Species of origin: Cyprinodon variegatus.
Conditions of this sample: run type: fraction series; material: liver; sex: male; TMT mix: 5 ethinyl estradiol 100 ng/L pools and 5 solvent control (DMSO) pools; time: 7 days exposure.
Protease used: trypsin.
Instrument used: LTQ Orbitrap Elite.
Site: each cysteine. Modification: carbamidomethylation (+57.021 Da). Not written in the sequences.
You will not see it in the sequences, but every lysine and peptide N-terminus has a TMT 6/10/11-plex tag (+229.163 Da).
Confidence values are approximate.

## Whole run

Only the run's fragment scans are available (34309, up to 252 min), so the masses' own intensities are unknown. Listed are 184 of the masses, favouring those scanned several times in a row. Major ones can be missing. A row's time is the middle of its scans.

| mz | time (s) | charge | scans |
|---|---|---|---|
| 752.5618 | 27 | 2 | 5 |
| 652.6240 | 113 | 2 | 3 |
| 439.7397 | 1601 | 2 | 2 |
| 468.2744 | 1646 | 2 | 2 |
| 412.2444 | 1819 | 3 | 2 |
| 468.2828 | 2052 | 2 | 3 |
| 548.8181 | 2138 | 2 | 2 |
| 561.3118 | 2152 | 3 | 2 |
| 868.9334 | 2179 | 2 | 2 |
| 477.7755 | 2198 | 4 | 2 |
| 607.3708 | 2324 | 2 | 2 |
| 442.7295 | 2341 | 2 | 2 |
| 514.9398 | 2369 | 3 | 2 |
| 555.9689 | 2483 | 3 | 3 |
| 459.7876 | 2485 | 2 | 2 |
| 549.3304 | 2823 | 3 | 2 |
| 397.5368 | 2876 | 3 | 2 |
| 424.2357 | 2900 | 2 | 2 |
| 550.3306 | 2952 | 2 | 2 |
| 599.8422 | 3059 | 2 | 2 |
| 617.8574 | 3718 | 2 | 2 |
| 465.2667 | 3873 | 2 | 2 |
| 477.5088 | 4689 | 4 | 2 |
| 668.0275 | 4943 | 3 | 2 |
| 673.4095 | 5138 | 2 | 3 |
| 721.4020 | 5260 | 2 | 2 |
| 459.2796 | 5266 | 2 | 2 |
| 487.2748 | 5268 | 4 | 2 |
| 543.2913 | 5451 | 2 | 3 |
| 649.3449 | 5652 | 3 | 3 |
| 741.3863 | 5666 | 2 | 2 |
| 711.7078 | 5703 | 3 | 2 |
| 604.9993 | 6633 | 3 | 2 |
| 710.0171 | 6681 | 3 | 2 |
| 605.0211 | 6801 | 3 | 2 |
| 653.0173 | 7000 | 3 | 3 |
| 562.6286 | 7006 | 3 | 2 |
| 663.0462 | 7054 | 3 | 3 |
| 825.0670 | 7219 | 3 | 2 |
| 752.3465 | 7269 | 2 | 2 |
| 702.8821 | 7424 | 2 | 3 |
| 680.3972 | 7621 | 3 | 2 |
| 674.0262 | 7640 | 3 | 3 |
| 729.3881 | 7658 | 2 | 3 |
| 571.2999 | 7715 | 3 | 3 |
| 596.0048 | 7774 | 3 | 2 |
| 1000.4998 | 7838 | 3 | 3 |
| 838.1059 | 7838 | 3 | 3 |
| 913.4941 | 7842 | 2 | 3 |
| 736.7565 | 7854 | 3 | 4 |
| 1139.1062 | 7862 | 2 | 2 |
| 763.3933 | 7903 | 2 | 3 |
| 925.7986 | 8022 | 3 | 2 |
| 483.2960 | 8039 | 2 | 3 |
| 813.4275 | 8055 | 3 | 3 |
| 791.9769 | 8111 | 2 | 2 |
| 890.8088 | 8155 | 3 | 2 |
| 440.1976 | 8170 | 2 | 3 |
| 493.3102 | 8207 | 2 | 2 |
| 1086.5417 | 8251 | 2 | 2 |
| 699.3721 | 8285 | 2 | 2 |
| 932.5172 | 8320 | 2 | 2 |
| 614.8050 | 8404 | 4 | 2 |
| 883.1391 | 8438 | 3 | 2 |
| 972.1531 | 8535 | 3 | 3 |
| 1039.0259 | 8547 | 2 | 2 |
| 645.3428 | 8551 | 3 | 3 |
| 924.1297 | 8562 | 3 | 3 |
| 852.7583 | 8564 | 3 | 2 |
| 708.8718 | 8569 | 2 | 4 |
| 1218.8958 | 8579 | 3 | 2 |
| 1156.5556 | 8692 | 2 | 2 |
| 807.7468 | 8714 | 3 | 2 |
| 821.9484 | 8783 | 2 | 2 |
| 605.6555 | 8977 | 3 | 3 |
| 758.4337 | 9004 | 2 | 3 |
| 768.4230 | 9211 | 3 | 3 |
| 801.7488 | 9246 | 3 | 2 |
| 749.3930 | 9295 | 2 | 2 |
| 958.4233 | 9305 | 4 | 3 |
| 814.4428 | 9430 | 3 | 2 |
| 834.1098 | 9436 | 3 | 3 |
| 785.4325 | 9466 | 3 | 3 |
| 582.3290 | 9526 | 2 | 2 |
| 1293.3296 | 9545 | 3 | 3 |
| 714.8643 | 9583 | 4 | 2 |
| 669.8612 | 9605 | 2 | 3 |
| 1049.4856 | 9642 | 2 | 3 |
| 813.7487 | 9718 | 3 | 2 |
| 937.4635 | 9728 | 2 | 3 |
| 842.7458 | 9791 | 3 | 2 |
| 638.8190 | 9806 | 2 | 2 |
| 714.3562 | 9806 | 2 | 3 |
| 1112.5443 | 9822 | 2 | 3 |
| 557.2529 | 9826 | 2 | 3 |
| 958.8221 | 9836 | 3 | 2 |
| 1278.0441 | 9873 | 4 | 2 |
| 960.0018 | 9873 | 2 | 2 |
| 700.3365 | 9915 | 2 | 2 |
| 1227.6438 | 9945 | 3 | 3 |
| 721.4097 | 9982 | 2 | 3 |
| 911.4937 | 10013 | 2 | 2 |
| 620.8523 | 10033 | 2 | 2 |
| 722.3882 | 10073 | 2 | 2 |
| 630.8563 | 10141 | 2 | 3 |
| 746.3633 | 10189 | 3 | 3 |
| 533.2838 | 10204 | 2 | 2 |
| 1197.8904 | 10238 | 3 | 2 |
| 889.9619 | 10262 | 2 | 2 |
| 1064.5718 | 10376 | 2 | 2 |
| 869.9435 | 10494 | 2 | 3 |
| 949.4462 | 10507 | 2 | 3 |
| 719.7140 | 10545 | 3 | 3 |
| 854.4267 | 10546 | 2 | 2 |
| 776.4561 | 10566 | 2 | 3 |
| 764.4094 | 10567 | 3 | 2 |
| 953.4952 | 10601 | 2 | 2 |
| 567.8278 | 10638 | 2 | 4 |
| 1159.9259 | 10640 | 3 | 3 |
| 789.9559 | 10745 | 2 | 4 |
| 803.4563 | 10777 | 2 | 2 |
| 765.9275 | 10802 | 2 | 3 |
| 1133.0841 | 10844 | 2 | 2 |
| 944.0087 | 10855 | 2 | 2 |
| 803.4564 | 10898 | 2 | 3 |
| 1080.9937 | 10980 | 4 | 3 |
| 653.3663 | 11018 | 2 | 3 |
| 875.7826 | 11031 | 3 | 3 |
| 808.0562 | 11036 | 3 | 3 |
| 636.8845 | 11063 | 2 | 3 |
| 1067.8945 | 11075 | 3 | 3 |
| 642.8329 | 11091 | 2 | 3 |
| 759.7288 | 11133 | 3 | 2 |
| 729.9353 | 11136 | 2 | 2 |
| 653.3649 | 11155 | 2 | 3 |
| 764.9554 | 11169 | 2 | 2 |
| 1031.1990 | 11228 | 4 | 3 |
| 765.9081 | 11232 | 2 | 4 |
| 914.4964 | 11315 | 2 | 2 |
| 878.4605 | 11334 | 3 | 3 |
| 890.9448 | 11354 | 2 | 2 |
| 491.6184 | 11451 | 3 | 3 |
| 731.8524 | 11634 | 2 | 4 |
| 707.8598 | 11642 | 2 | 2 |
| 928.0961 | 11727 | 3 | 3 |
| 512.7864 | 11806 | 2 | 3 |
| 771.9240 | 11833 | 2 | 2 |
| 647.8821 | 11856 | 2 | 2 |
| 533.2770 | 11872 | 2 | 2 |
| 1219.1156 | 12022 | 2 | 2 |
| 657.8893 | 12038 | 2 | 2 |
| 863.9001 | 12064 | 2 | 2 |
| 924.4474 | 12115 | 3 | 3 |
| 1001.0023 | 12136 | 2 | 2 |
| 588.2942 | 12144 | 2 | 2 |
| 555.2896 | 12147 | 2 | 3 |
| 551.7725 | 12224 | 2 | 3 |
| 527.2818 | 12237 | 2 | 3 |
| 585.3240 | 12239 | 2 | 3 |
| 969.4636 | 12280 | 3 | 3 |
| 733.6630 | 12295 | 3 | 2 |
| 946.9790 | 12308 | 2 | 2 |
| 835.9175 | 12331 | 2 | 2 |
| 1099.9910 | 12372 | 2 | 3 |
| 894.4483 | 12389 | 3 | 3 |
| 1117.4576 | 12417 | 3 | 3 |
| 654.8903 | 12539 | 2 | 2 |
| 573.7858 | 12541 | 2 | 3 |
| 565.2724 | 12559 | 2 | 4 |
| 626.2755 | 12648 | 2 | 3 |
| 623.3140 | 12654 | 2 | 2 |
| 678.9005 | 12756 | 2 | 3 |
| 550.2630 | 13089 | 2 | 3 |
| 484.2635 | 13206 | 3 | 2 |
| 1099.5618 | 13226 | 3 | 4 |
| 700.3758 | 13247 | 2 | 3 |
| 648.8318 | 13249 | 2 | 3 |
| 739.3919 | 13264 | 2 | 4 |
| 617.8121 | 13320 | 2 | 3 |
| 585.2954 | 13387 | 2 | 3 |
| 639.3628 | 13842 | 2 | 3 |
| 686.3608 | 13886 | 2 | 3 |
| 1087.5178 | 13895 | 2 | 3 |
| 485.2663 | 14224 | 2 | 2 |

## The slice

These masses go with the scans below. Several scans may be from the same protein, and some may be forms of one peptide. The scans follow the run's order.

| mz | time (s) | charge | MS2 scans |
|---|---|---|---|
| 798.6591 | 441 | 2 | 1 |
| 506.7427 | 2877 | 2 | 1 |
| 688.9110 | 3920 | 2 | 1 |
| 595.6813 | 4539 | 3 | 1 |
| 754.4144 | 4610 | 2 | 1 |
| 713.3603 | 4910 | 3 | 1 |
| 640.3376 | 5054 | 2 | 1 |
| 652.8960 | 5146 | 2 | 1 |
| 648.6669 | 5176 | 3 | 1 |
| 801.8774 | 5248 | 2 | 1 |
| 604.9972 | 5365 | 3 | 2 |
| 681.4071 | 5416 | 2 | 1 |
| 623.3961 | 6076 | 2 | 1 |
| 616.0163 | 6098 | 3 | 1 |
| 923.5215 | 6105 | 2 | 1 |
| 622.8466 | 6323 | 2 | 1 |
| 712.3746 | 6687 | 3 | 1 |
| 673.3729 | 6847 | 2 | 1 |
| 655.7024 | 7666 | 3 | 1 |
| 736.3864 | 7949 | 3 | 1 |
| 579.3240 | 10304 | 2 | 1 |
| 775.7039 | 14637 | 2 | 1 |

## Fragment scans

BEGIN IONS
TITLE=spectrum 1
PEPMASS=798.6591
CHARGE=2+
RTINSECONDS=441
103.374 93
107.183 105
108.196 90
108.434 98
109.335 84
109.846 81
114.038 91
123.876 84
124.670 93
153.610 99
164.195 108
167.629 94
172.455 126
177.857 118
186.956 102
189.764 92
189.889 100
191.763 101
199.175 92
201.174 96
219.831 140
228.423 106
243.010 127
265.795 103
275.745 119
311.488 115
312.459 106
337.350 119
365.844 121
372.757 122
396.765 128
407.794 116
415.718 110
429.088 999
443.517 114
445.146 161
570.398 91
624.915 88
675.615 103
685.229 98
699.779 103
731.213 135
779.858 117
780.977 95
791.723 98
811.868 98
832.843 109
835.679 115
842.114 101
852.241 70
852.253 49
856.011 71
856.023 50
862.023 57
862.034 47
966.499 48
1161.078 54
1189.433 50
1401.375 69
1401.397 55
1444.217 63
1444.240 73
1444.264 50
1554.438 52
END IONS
Ions assigned: -
Ranked matches: unknown

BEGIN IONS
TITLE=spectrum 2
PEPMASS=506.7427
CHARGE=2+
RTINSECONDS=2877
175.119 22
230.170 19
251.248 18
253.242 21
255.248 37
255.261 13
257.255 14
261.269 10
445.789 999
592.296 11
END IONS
Ions assigned:
175.119	y1
230.170	cleaved tag
592.296	b4
Ranked matches:
  MSSGMDR (90%)
Source protein: Heterogeneous nuclear ribonucleoprotein M (A0A3Q2DFE2)

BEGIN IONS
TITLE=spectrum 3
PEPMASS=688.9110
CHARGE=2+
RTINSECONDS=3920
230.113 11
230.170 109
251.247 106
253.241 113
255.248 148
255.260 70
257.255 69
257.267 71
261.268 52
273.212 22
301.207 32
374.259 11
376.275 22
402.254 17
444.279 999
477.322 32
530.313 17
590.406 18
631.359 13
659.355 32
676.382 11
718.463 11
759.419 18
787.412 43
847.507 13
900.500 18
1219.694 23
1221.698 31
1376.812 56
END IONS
Ions assigned:
230.170	cleaved tag
273.212	a1
301.207	b1
374.259	a2
376.275	y1
402.254	b2
477.322	y2
530.313	b3
590.406	y3
631.359	a4
659.355	b4
718.463	y4
759.419	a5
787.412	b5
847.507	y5
900.500	b6
1376.812	precursor
Ranked matches:
  ATQEQLTK (90%)
Source protein: Ribosome binding protein 1a (A0A3Q2ECP7)

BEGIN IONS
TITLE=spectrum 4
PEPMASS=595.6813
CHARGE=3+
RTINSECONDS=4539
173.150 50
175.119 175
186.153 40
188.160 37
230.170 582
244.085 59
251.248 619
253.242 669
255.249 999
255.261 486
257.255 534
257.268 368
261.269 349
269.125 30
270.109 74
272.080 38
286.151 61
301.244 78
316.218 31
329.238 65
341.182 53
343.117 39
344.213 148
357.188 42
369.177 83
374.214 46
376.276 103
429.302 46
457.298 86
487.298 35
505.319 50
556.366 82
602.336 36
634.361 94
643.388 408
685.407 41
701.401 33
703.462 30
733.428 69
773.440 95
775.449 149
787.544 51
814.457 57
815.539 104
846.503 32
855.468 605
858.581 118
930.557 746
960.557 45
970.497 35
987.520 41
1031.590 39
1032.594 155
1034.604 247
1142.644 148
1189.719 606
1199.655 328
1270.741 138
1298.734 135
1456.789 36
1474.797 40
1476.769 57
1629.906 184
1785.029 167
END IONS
Ions assigned:
175.119	y1
230.170	cleaved tag
270.109	internal PDG
286.151	y2-NH3
301.244	a1
329.238	b1
357.188	y3-NH3
369.177	internal PDGV
374.214	y3
487.298	y4
602.336	internal KED
643.388	y6
787.544	a3
815.539	b3
855.468	y8
930.557	b4
970.497	y9
1142.644	b6
1270.741	a8
1298.734	b8
1456.789	y11
1785.029	precursor
Ranked matches:
  VKEDPDGVIAQR (99%)
Source protein: Heterogeneous nuclear ribonucleoprotein M (A0A3Q2DFE2)

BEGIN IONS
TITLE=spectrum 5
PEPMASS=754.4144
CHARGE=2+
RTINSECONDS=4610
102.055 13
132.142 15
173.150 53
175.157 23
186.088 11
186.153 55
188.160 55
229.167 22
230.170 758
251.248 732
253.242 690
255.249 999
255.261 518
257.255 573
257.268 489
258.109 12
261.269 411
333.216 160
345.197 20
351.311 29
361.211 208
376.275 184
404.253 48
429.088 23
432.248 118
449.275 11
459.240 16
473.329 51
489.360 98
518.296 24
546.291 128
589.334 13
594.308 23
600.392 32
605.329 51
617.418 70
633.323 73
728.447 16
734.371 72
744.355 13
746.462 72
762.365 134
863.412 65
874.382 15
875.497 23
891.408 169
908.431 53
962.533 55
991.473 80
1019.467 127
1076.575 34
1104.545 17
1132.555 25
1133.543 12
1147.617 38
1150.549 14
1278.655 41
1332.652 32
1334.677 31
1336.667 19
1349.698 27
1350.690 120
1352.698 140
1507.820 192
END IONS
Ions assigned:
102.055	immonium E
230.170	cleaved tag
333.216	a1
361.211	b1
376.275	y1
404.253	a2
432.248	b2
489.360	y2
518.296	a3
546.291	b3
600.392	y3-NH3
605.329	a4
617.418	y3
633.323	b4
728.447	y4-H2O
734.371	a5
744.355	b5-H2O
746.462	y4
762.365	b5
863.412	a6
874.382	b6-NH3
875.497	y5
891.408	b6
962.533	y6
991.473	a7
1019.467	b7
1076.575	y7
1132.555	b8
1147.617	y8
1507.820	precursor
Ranked matches:
  MANSEEQLK (99%)
Source protein: Ribosome binding protein 1a (A0A3Q2ECP7)

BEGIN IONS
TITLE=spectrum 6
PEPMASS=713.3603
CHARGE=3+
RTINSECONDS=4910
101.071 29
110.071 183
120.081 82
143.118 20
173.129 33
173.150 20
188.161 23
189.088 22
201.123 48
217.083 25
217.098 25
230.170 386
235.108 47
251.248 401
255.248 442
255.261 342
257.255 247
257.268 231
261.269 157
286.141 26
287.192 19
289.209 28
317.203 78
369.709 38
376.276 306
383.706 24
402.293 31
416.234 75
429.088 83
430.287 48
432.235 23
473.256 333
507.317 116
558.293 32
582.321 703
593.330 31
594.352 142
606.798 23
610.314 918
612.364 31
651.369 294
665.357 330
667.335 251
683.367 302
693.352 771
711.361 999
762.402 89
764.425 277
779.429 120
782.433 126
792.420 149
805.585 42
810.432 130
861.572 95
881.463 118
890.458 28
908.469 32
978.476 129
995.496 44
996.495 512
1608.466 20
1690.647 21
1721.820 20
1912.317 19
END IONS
Ions assigned:
101.071	immonium Q
110.071	immonium H
120.081	immonium F
173.129	internal TV-CO
189.088	internal SE-CO
201.123	internal TV
217.083	internal SE
217.098	internal FS-H2O
230.170	cleaved tag
235.108	internal FS
286.141	internal VAD
287.192	b1
376.276	y1
416.234	b2
432.235	b7-H2O++
473.256	b3
507.317	y2
582.321	a4
594.352	y3
606.798	b10-H2O++
610.314	b4
651.369	y4
683.367	a5
693.352	b5-H2O
711.361	b5
762.402	y5-NH3
779.429	y5
782.433	a6
792.420	b6-H2O
810.432	b6
881.463	b7
890.458	y6-H2O
908.469	y6
978.476	b8-H2O
995.496	y7
996.495	b8
Ranked matches:
  GEGHTVADFSEQGSMK (99%)
Source protein: Delta-1-pyrroline-5-carboxylate synthase (A0A3Q2GMN9)

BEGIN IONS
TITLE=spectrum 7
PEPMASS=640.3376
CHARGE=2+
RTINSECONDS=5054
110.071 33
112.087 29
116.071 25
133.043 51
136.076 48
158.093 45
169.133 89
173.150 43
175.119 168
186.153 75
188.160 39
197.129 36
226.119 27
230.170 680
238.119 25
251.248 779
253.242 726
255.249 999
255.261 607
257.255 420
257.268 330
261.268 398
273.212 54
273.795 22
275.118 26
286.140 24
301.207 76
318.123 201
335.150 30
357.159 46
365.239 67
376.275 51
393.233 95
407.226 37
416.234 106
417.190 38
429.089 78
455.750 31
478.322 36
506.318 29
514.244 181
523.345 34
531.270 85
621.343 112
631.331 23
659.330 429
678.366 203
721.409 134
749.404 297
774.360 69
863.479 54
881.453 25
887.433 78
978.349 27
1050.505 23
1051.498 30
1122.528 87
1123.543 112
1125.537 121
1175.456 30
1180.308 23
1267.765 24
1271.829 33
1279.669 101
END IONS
Ions assigned:
112.087	immonium R-NH3
133.043	immonium C(cam)
136.076	immonium Y
158.093	y1-NH3
175.119	y1
226.119	internal GAP
230.170	cleaved tag
286.140	internal LDG
318.123	y2-NH3
335.150	y2
357.159	internal PVC
365.239	a1
393.233	b1
417.190	y3-NH3
478.322	a2
506.318	b2
514.244	y4-NH3
531.270	y4
621.343	b3
631.331	precursor-H2O++
659.330	y6
678.366	b4
721.409	a5
749.404	b5
774.360	y7
887.433	y8
1279.669	precursor
Ranked matches:
  YLDGAPVCR (99%)
Source protein: Vitamin K-dependent gamma-carboxylase (A0A3Q2DWF2)

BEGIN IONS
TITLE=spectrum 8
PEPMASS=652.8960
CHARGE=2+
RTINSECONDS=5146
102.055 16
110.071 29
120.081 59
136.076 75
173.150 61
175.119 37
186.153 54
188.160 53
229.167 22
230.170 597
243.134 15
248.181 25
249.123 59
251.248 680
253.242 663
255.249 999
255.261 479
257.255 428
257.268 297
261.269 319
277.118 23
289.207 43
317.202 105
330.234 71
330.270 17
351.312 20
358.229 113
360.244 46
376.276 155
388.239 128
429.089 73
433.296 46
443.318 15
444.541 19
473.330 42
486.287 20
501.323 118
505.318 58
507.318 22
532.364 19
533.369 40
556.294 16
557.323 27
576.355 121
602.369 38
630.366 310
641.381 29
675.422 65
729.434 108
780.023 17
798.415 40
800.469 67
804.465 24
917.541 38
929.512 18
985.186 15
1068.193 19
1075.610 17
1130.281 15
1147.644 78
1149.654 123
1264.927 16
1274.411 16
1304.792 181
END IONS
Ions assigned:
102.055	immonium E
230.170	cleaved tag
289.207	a1
317.202	b1
360.244	a2
376.276	y1
388.239	b2
473.330	a3
486.287	y7-NH3++
501.323	b3
505.318	y2
576.355	y3
602.369	a4
630.366	b4
675.422	y4
729.434	b5
800.469	b6
804.465	y5
917.541	y6
929.512	b7
Ranked matches:
  SALEVAEK (95%)
Source protein: Trafficking protein particle complex subunit (A0A3Q2CRY6)

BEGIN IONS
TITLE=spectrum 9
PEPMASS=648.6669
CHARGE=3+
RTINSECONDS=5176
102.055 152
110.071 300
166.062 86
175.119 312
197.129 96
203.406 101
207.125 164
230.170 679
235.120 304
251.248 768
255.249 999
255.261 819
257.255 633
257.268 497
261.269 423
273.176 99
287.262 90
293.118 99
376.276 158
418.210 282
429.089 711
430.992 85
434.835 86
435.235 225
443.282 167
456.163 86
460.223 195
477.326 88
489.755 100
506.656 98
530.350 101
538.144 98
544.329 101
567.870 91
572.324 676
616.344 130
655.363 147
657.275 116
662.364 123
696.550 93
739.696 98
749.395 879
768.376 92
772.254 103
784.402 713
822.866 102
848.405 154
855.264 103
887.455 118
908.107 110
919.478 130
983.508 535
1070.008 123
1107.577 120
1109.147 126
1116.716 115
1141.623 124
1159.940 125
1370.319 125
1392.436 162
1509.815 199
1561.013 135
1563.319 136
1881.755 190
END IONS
Ions assigned:
102.055	immonium E
110.071	immonium H
175.119	y1
230.170	cleaved tag
418.210	y3-NH3
435.235	y3
443.282	b2
544.329	a3
572.324	b3
655.363	b4-CH4SO
662.364	y5
749.395	y6
784.402	b5-CH4SO
848.405	b5
983.508	y8
Ranked matches:
  VNEM[+15.9949]EIPHSNLPYR (99%)
Source protein: Vitellogenin I (Q9DFZ2)

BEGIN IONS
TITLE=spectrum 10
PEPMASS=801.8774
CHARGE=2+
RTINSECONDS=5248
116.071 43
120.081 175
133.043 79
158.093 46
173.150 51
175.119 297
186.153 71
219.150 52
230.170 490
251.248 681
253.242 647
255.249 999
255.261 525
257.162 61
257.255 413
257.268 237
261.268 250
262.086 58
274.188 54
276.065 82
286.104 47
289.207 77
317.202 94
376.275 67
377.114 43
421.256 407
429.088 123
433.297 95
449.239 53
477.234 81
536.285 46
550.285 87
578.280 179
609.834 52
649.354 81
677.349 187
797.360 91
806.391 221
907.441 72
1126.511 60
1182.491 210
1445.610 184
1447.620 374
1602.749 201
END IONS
Ions assigned:
120.081	immonium F
133.043	immonium C(cam)
158.093	y1-NH3
175.119	y1
230.170	cleaved tag
257.162	y2-NH3
274.188	y2
289.207	a1
317.202	b1
377.114	internal TCD
421.256	y3
449.239	a2
477.234	b2
536.285	y4
550.285	a3
578.280	b3
649.354	a4
677.349	b4
797.360	y6
806.391	b5
907.441	b6
1126.511	y9
1182.491	b8
1602.749	precursor
Ranked matches:
  SCTVETCDFVR (99%)
Source protein: carnitine O-palmitoyltransferase (A0A3Q2D2D2)

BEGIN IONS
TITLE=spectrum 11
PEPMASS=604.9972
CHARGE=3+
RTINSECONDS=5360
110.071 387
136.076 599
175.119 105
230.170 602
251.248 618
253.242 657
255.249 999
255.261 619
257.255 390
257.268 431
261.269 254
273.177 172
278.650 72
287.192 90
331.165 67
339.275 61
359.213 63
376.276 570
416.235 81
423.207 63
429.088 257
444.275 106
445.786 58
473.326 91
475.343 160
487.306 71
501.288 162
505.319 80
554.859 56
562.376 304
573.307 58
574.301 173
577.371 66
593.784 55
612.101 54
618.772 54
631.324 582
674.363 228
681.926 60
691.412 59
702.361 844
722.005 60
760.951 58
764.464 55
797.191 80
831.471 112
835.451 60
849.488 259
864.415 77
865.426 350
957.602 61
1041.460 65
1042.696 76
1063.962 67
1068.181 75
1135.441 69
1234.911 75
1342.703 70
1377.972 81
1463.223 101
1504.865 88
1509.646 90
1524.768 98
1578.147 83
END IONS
Ions assigned:
136.076	immonium Y
230.170	cleaved tag
273.177	y3-NH3++
376.276	y1
416.235	b2
475.343	y2
562.376	y3
574.301	b4
631.324	b5
674.363	a6
691.412	y4
702.361	b6
831.471	y6-H2O
849.488	y6
865.426	b7
Ranked matches:
  DASAGAYVGTESVK (99%)
Source protein: Vitamin K-dependent gamma-carboxylase (A0A3Q2DWF2)

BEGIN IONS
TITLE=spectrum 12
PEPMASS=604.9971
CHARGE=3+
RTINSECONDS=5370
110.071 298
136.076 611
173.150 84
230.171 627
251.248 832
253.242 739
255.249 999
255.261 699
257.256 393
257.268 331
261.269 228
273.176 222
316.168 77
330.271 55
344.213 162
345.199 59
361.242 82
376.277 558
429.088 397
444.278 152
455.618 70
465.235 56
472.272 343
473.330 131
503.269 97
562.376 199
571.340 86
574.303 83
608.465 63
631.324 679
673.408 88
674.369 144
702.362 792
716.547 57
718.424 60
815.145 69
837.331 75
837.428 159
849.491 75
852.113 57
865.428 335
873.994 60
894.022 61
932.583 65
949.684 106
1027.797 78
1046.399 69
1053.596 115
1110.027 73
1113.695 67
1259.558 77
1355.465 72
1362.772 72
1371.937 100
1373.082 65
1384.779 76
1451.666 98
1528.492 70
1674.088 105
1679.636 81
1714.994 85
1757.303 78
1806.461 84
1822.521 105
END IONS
The same precursor as scan 11 and at about the same time. Shared peaks include scan 11's b4, b5, b6, b7, y1, y3 and y6.
Ions assigned:
136.076	immonium Y
230.171	cleaved tag
273.176	y3-NH3++
345.199	b1
376.277	y1
503.269	b3
562.376	y3
574.303	b4
631.324	b5
673.408	y4-H2O
674.369	a6
702.362	b6
837.428	a7
849.491	y6
865.428	b7
Ranked matches:
  DASAGAYVGTESVK (99%)
Source protein: Vitamin K-dependent gamma-carboxylase (A0A3Q2DWF2)

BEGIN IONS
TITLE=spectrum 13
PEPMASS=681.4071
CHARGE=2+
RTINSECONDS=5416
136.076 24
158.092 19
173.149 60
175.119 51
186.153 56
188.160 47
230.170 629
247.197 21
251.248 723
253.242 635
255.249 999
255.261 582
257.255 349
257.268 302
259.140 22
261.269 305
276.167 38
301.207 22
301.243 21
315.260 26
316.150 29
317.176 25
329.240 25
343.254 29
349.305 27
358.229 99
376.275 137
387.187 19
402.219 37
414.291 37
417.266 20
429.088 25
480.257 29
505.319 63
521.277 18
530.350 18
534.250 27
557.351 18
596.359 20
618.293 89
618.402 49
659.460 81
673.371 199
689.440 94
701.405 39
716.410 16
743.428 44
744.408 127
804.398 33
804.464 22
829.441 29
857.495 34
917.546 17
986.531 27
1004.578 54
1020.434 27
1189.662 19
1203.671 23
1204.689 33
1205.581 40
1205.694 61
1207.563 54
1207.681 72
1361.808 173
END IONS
Ions assigned:
230.170	cleaved tag
358.229	b1
376.275	y1
417.266	a2
505.319	y2
530.350	a3
618.402	y3
673.371	b4
689.440	y4
716.410	a5
744.408	b5
804.464	y5
857.495	b6
917.546	y6
986.531	b7
1004.578	y7
1361.808	precursor
Ranked matches:
  QSLDAIEK (90%)
Source protein: carnitine O-palmitoyltransferase (A0A3Q2D2D2)

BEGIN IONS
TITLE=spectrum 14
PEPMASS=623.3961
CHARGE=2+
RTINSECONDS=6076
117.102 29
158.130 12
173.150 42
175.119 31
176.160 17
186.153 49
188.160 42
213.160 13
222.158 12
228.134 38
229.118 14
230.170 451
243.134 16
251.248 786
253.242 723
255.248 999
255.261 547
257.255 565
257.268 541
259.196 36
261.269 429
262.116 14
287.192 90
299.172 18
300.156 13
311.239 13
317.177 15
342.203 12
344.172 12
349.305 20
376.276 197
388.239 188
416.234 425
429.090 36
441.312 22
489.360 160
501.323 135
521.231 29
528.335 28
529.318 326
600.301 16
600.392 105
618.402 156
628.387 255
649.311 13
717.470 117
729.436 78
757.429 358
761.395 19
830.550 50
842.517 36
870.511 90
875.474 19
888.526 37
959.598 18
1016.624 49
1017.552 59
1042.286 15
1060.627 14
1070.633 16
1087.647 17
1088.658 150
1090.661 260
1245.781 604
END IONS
Ions assigned:
230.170	cleaved tag
259.196	a1
287.192	b1
342.203	internal EIV
376.276	y1
388.239	a2
416.234	b2
489.360	y2
501.323	a3
529.318	b3
600.392	y3-H2O
618.402	y3
628.387	b4
717.470	y4
729.436	a5
757.429	b5
830.550	y5
842.517	a6
870.511	b6
959.598	y6
1245.781	precursor
Ranked matches:
  GEIVELK (90%)
Source protein: Ribosome binding protein 1a (A0A3Q2ECP7)

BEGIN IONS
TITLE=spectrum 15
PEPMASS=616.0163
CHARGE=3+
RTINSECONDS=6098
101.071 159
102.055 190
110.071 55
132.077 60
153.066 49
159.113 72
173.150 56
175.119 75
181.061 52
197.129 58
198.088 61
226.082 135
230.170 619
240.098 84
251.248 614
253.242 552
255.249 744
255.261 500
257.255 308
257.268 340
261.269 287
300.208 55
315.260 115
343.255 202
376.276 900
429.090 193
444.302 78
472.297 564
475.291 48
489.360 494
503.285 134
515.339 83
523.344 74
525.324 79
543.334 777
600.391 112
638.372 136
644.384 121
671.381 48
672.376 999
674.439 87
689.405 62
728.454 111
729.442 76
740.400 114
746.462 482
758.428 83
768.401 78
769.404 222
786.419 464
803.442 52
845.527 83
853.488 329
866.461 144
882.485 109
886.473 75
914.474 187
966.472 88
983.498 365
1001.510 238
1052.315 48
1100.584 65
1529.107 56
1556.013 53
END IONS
Ions assigned:
101.071	immonium Q
102.055	immonium E
230.170	cleaved tag
315.260	a1
343.255	b1
376.276	y1
444.302	a2
472.297	b2
489.360	y2
515.339	a3
525.324	b3-H2O
543.334	b3
600.391	y3-NH3
644.384	a4
672.376	b4
728.454	y4-H2O
746.462	y4
758.428	a5
786.419	b5
845.527	y5
914.474	b6
983.498	b7-H2O
1001.510	b7
1100.584	b8
Ranked matches:
  LEAENQSVEQLK (99%)
Source protein: Ribosome binding protein 1a (A0A3Q2ECP7)

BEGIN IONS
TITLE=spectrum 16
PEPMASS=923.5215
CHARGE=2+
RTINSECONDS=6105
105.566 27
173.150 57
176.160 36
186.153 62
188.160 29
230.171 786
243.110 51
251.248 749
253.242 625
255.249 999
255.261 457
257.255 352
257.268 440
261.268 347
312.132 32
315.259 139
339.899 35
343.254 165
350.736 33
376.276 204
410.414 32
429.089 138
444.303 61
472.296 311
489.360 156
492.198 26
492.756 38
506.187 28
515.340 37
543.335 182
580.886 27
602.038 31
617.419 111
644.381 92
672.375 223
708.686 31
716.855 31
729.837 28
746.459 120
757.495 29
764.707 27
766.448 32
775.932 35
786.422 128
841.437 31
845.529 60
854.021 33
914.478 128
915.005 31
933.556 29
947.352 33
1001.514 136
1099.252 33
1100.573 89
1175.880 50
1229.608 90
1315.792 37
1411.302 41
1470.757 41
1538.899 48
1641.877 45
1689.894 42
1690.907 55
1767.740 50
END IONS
The same neutral mass as scan 15, at another charge and at about the same time. Recurring here: scan 15's b5, b6, b7, b8, y1, y2, y4 and y5.
Ions assigned:
230.171	cleaved tag
315.259	a1
343.254	b1
376.276	y1
444.303	a2
472.296	b2
489.360	y2
515.340	a3
543.335	b3
617.419	y3
644.381	a4
672.375	b4
746.459	y4
786.422	b5
845.529	y5
914.478	b6
915.005	precursor-NH3++
1001.514	b7
1100.573	b8
1470.757	b11
Ranked matches:
  LEAENQSVEQLK (99%)
Source protein: Ribosome binding protein 1a (A0A3Q2ECP7)

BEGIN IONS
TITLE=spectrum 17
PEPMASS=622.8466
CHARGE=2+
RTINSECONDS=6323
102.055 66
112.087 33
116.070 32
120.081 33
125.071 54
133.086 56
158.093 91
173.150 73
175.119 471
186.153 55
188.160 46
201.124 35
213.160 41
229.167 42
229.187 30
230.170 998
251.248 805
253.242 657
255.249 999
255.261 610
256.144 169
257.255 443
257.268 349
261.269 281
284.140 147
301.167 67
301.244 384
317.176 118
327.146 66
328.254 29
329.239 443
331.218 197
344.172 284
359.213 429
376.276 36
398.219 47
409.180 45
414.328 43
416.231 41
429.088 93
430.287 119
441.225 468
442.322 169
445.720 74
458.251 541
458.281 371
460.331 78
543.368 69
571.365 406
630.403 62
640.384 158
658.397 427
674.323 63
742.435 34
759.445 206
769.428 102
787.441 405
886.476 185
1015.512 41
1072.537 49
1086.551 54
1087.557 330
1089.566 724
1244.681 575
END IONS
Ions assigned:
102.055	immonium E
112.087	immonium R-NH3
158.093	y1-NH3
175.119	y1
230.170	cleaved tag
331.218	a1
344.172	y2-NH3
359.213	b1
430.287	a2
441.225	y3-NH3
458.251	y3
458.281	b2
543.368	a3
571.365	b3
630.403	a4
640.384	b4-H2O
658.397	b4
674.323	y5
759.445	a5
769.428	b5-H2O
787.441	b5
886.476	y7
1244.681	precursor
Ranked matches:
  EVLSEPWR (99%)
Source protein: carnitine O-palmitoyltransferase (A0A3Q2D2D2)

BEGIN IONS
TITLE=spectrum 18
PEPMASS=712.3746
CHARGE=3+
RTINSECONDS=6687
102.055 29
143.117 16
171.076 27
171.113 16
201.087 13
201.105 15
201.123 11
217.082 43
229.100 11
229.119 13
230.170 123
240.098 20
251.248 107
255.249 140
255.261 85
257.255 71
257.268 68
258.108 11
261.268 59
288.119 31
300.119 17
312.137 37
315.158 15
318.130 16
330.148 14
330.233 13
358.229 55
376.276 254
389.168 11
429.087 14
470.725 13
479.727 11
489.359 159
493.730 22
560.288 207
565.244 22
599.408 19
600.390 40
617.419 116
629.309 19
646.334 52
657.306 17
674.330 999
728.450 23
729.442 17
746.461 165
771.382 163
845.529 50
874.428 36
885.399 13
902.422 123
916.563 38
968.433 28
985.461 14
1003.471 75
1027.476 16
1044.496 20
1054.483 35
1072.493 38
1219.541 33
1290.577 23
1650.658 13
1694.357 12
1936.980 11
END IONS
Ions assigned:
102.055	immonium E
143.117	internal AV-CO
171.113	internal AV
201.087	internal EA
201.105	internal PM-CO
201.123	internal VE-CO
217.082	internal SE
229.100	internal PM
229.119	internal VE
230.170	cleaved tag
240.098	internal EQ-H2O
258.108	internal EQ
288.119	internal SEA
300.119	internal TSE-H2O
312.137	internal PMT-H2O
318.130	internal TSE
330.148	internal PMT
330.233	a1
358.229	b1
376.276	y1
389.168	internal TSEA
489.359	y2
560.288	b3
599.408	y3-H2O
600.390	y3-NH3
617.419	y3
646.334	a4
657.306	b4-NH3
674.330	b4
728.450	y4-H2O
746.461	y4
771.382	b5
845.529	y5
874.428	a6
885.399	b6-NH3
902.422	b6
916.563	y6
985.461	b7-H2O
1003.471	b7
1072.493	b8-H2O
1219.541	b9
1290.577	b10
Ranked matches:
  QSDNPMTSEAVEQLK (99%)
Source protein: Ribosome binding protein 1a (A0A3Q2ECP7)

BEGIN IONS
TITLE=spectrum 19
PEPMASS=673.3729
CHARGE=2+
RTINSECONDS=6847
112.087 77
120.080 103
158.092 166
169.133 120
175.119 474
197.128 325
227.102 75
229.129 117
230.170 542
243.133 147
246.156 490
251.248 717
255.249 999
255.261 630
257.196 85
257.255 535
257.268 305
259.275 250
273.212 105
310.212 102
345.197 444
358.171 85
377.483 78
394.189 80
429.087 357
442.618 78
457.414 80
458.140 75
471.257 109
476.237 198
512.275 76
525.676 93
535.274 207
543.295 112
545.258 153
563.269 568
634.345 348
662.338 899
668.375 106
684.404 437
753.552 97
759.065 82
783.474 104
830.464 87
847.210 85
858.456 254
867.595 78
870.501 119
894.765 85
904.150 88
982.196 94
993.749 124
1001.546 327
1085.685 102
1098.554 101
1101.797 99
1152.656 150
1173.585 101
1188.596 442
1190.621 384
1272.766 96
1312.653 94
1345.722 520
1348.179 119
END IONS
Ions assigned:
112.087	immonium R-NH3
158.092	y1-NH3
175.119	y1
229.129	y2-NH3
230.170	cleaved tag
246.156	y2
310.212	internal PVL
345.197	b1
358.171	y3-NH3
471.257	y4-NH3
476.237	b2
535.274	a3
545.258	b3-H2O
563.269	b3
634.345	a4
662.338	b4
684.404	y6
783.474	y7
830.464	a6
858.456	b6
870.501	y8
1001.546	y9
Ranked matches:
  DMSVPVLEAR (99%)
Source protein: Delta-1-pyrroline-5-carboxylate synthase (A0A3Q2GMN9)

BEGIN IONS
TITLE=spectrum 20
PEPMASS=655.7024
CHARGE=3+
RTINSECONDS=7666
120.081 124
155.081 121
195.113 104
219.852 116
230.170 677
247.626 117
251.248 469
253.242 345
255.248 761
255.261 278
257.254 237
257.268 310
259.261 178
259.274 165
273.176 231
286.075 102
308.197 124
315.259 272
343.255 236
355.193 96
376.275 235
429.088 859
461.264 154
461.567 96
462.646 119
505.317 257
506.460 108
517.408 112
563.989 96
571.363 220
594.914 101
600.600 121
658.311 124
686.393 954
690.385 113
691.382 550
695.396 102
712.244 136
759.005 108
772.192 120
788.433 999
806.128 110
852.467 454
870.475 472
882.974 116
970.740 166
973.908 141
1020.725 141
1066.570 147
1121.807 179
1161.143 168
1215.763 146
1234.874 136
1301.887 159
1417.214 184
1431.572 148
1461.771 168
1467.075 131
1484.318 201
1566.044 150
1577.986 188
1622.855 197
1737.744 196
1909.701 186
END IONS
Ions assigned:
230.170	cleaved tag
308.197	internal PPL
315.259	a1
343.255	b1
376.275	y1
505.317	y2
571.363	b3
686.393	b4
691.382	y4
788.433	y5
852.467	b6-H2O
870.475	b6
1622.855	y13
Ranked matches:
  ILDDPSPPLPGEEK (99%)
Source protein: a variant or close relative of carnitine O-palmitoyltransferase (A0A3Q2D2D2)

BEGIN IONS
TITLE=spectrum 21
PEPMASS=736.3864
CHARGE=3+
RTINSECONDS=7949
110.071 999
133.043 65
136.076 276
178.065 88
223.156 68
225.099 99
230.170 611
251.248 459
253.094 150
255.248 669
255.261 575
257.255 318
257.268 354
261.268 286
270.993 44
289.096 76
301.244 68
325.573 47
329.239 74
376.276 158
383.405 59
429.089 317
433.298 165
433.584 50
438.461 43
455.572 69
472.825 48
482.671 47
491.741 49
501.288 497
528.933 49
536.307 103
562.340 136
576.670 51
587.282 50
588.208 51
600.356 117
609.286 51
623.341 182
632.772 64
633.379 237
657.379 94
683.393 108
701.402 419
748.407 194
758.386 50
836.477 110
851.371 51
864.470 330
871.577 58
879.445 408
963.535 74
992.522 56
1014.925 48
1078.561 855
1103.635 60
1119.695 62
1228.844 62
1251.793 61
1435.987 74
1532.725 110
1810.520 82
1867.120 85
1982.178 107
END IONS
Ions assigned:
110.071	immonium H
136.076	immonium Y
225.099	internal DH-CO
230.170	cleaved tag
253.094	internal DH
301.244	a1
329.239	b1
376.276	y1
433.298	y2
501.288	b3
562.340	y3
600.356	b4
633.379	y4
683.393	b5-H2O
701.402	b5
748.407	y5
836.477	a6
864.470	b6
879.445	y6
963.535	b7
992.522	y7
1078.561	b8
Ranked matches:
  VGDVTYVDHLMDAEGK (99%)
Source protein: Heterogeneous nuclear ribonucleoprotein M (A0A3Q2DFE2)

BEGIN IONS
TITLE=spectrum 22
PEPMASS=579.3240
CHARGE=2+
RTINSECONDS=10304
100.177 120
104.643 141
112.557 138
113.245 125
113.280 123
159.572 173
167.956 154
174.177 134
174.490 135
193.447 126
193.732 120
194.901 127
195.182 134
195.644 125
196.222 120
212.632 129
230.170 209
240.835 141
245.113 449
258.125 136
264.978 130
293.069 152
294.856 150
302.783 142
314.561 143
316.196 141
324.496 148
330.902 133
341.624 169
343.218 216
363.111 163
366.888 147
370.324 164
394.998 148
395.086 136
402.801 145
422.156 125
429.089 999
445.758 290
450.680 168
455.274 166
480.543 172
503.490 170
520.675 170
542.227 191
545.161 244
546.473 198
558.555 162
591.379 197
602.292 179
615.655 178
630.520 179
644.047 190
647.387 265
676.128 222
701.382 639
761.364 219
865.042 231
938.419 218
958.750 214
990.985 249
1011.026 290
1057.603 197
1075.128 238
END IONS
Ions assigned:
230.170	cleaved tag
245.113	y2
701.382	b4
Ranked matches:
  WIGDIVPE (90%)
Source protein: CutA divalent cation tolerance homolog (CUTA, A0A3Q2CUT2)

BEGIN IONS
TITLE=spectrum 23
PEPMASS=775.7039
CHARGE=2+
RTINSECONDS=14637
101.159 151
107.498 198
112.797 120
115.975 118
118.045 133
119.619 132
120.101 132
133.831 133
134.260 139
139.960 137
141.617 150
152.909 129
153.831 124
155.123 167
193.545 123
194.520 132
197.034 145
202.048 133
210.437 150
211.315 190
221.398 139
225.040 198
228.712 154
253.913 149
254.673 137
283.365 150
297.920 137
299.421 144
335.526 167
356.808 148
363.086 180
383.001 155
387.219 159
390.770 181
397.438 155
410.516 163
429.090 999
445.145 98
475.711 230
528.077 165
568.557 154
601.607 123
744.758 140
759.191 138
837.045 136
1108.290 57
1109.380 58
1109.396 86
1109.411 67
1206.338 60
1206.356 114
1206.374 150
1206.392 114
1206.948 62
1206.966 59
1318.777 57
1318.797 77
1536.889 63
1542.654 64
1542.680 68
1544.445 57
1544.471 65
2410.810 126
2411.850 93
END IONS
Ions assigned: -
Ranked matches: unidentified

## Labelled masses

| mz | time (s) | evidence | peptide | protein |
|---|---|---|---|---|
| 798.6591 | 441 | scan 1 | unlabelled | - |
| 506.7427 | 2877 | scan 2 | MSSGMDR | Heterogeneous nuclear ribonucleoprotein M (A0A3Q2DFE2) |
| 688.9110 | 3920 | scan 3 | ATQEQLTK | Ribosome binding protein 1a (A0A3Q2ECP7) |
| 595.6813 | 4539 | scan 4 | VKEDPDGVIAQR | Heterogeneous nuclear ribonucleoprotein M (A0A3Q2DFE2) |
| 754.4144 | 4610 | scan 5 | MANSEEQLK | Ribosome binding protein 1a (A0A3Q2ECP7) |
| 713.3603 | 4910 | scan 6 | GEGHTVADFSEQGSMK | Delta-1-pyrroline-5-carboxylate synthase (A0A3Q2GMN9) |
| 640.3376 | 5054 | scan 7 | YLDGAPVCR | Vitamin K-dependent gamma-carboxylase (A0A3Q2DWF2) |
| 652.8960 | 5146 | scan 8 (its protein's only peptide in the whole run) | SALEVAEK | Trafficking protein particle complex subunit (A0A3Q2CRY6) (rests on one peptide) |
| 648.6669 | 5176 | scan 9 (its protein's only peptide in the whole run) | VNEM[+15.9949]EIPHSNLPYR | Vitellogenin I (Q9DFZ2) (rests on one peptide) |
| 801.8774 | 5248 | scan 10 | SCTVETCDFVR | carnitine O-palmitoyltransferase (A0A3Q2D2D2) |
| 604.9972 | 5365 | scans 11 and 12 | DASAGAYVGTESVK | Vitamin K-dependent gamma-carboxylase (A0A3Q2DWF2) |
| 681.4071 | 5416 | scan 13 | QSLDAIEK | carnitine O-palmitoyltransferase (A0A3Q2D2D2) |
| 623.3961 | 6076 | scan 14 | GEIVELK | Ribosome binding protein 1a (A0A3Q2ECP7) |
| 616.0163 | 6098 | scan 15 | LEAENQSVEQLK | Ribosome binding protein 1a (A0A3Q2ECP7) |
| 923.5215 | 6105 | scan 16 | LEAENQSVEQLK | Ribosome binding protein 1a (A0A3Q2ECP7) |
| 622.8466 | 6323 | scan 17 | EVLSEPWR | carnitine O-palmitoyltransferase (A0A3Q2D2D2) |
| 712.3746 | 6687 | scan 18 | QSDNPMTSEAVEQLK | Ribosome binding protein 1a (A0A3Q2ECP7) |
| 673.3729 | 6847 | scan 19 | DMSVPVLEAR | Delta-1-pyrroline-5-carboxylate synthase (A0A3Q2GMN9) |
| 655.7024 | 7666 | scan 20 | ILDDPSPPLPGEEK | a variant or close relative of carnitine O-palmitoyltransferase (A0A3Q2D2D2) |
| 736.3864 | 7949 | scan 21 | VGDVTYVDHLMDAEGK | Heterogeneous nuclear ribonucleoprotein M (A0A3Q2DFE2) |
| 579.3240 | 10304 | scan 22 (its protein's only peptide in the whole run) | WIGDIVPE | CUTA (rests on one peptide) |
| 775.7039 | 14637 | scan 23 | unlabelled | - |

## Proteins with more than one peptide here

- Scans 2, 4 and 21: 3 peptides of Heterogeneous nuclear ribonucleoprotein M (A0A3Q2DFE2). These scans cover residues 84-99, 133-144 and 430-436 of its 689 residues.
- Scans 3, 5, 14, 15, 16 and 18: 5 peptides of Ribosome binding protein 1a (A0A3Q2ECP7). These scans cover residues 899-907, 916-927, 940-954, 1093-1100 and 1116-1122 of its 1127 residues.
- Scans 6 and 19: 2 peptides of Delta-1-pyrroline-5-carboxylate synthase (A0A3Q2GMN9). These scans cover residues 132-141 and 750-765 of its 779 residues.
- Scans 7, 11 and 12: 2 peptides of Vitamin K-dependent gamma-carboxylase (A0A3Q2DWF2). These scans cover residues 5-18 and 96-104 of its 767 residues.
- Scans 10, 13, 17 and 20: 4 peptides of carnitine O-palmitoyltransferase (A0A3Q2D2D2) or of its close relatives.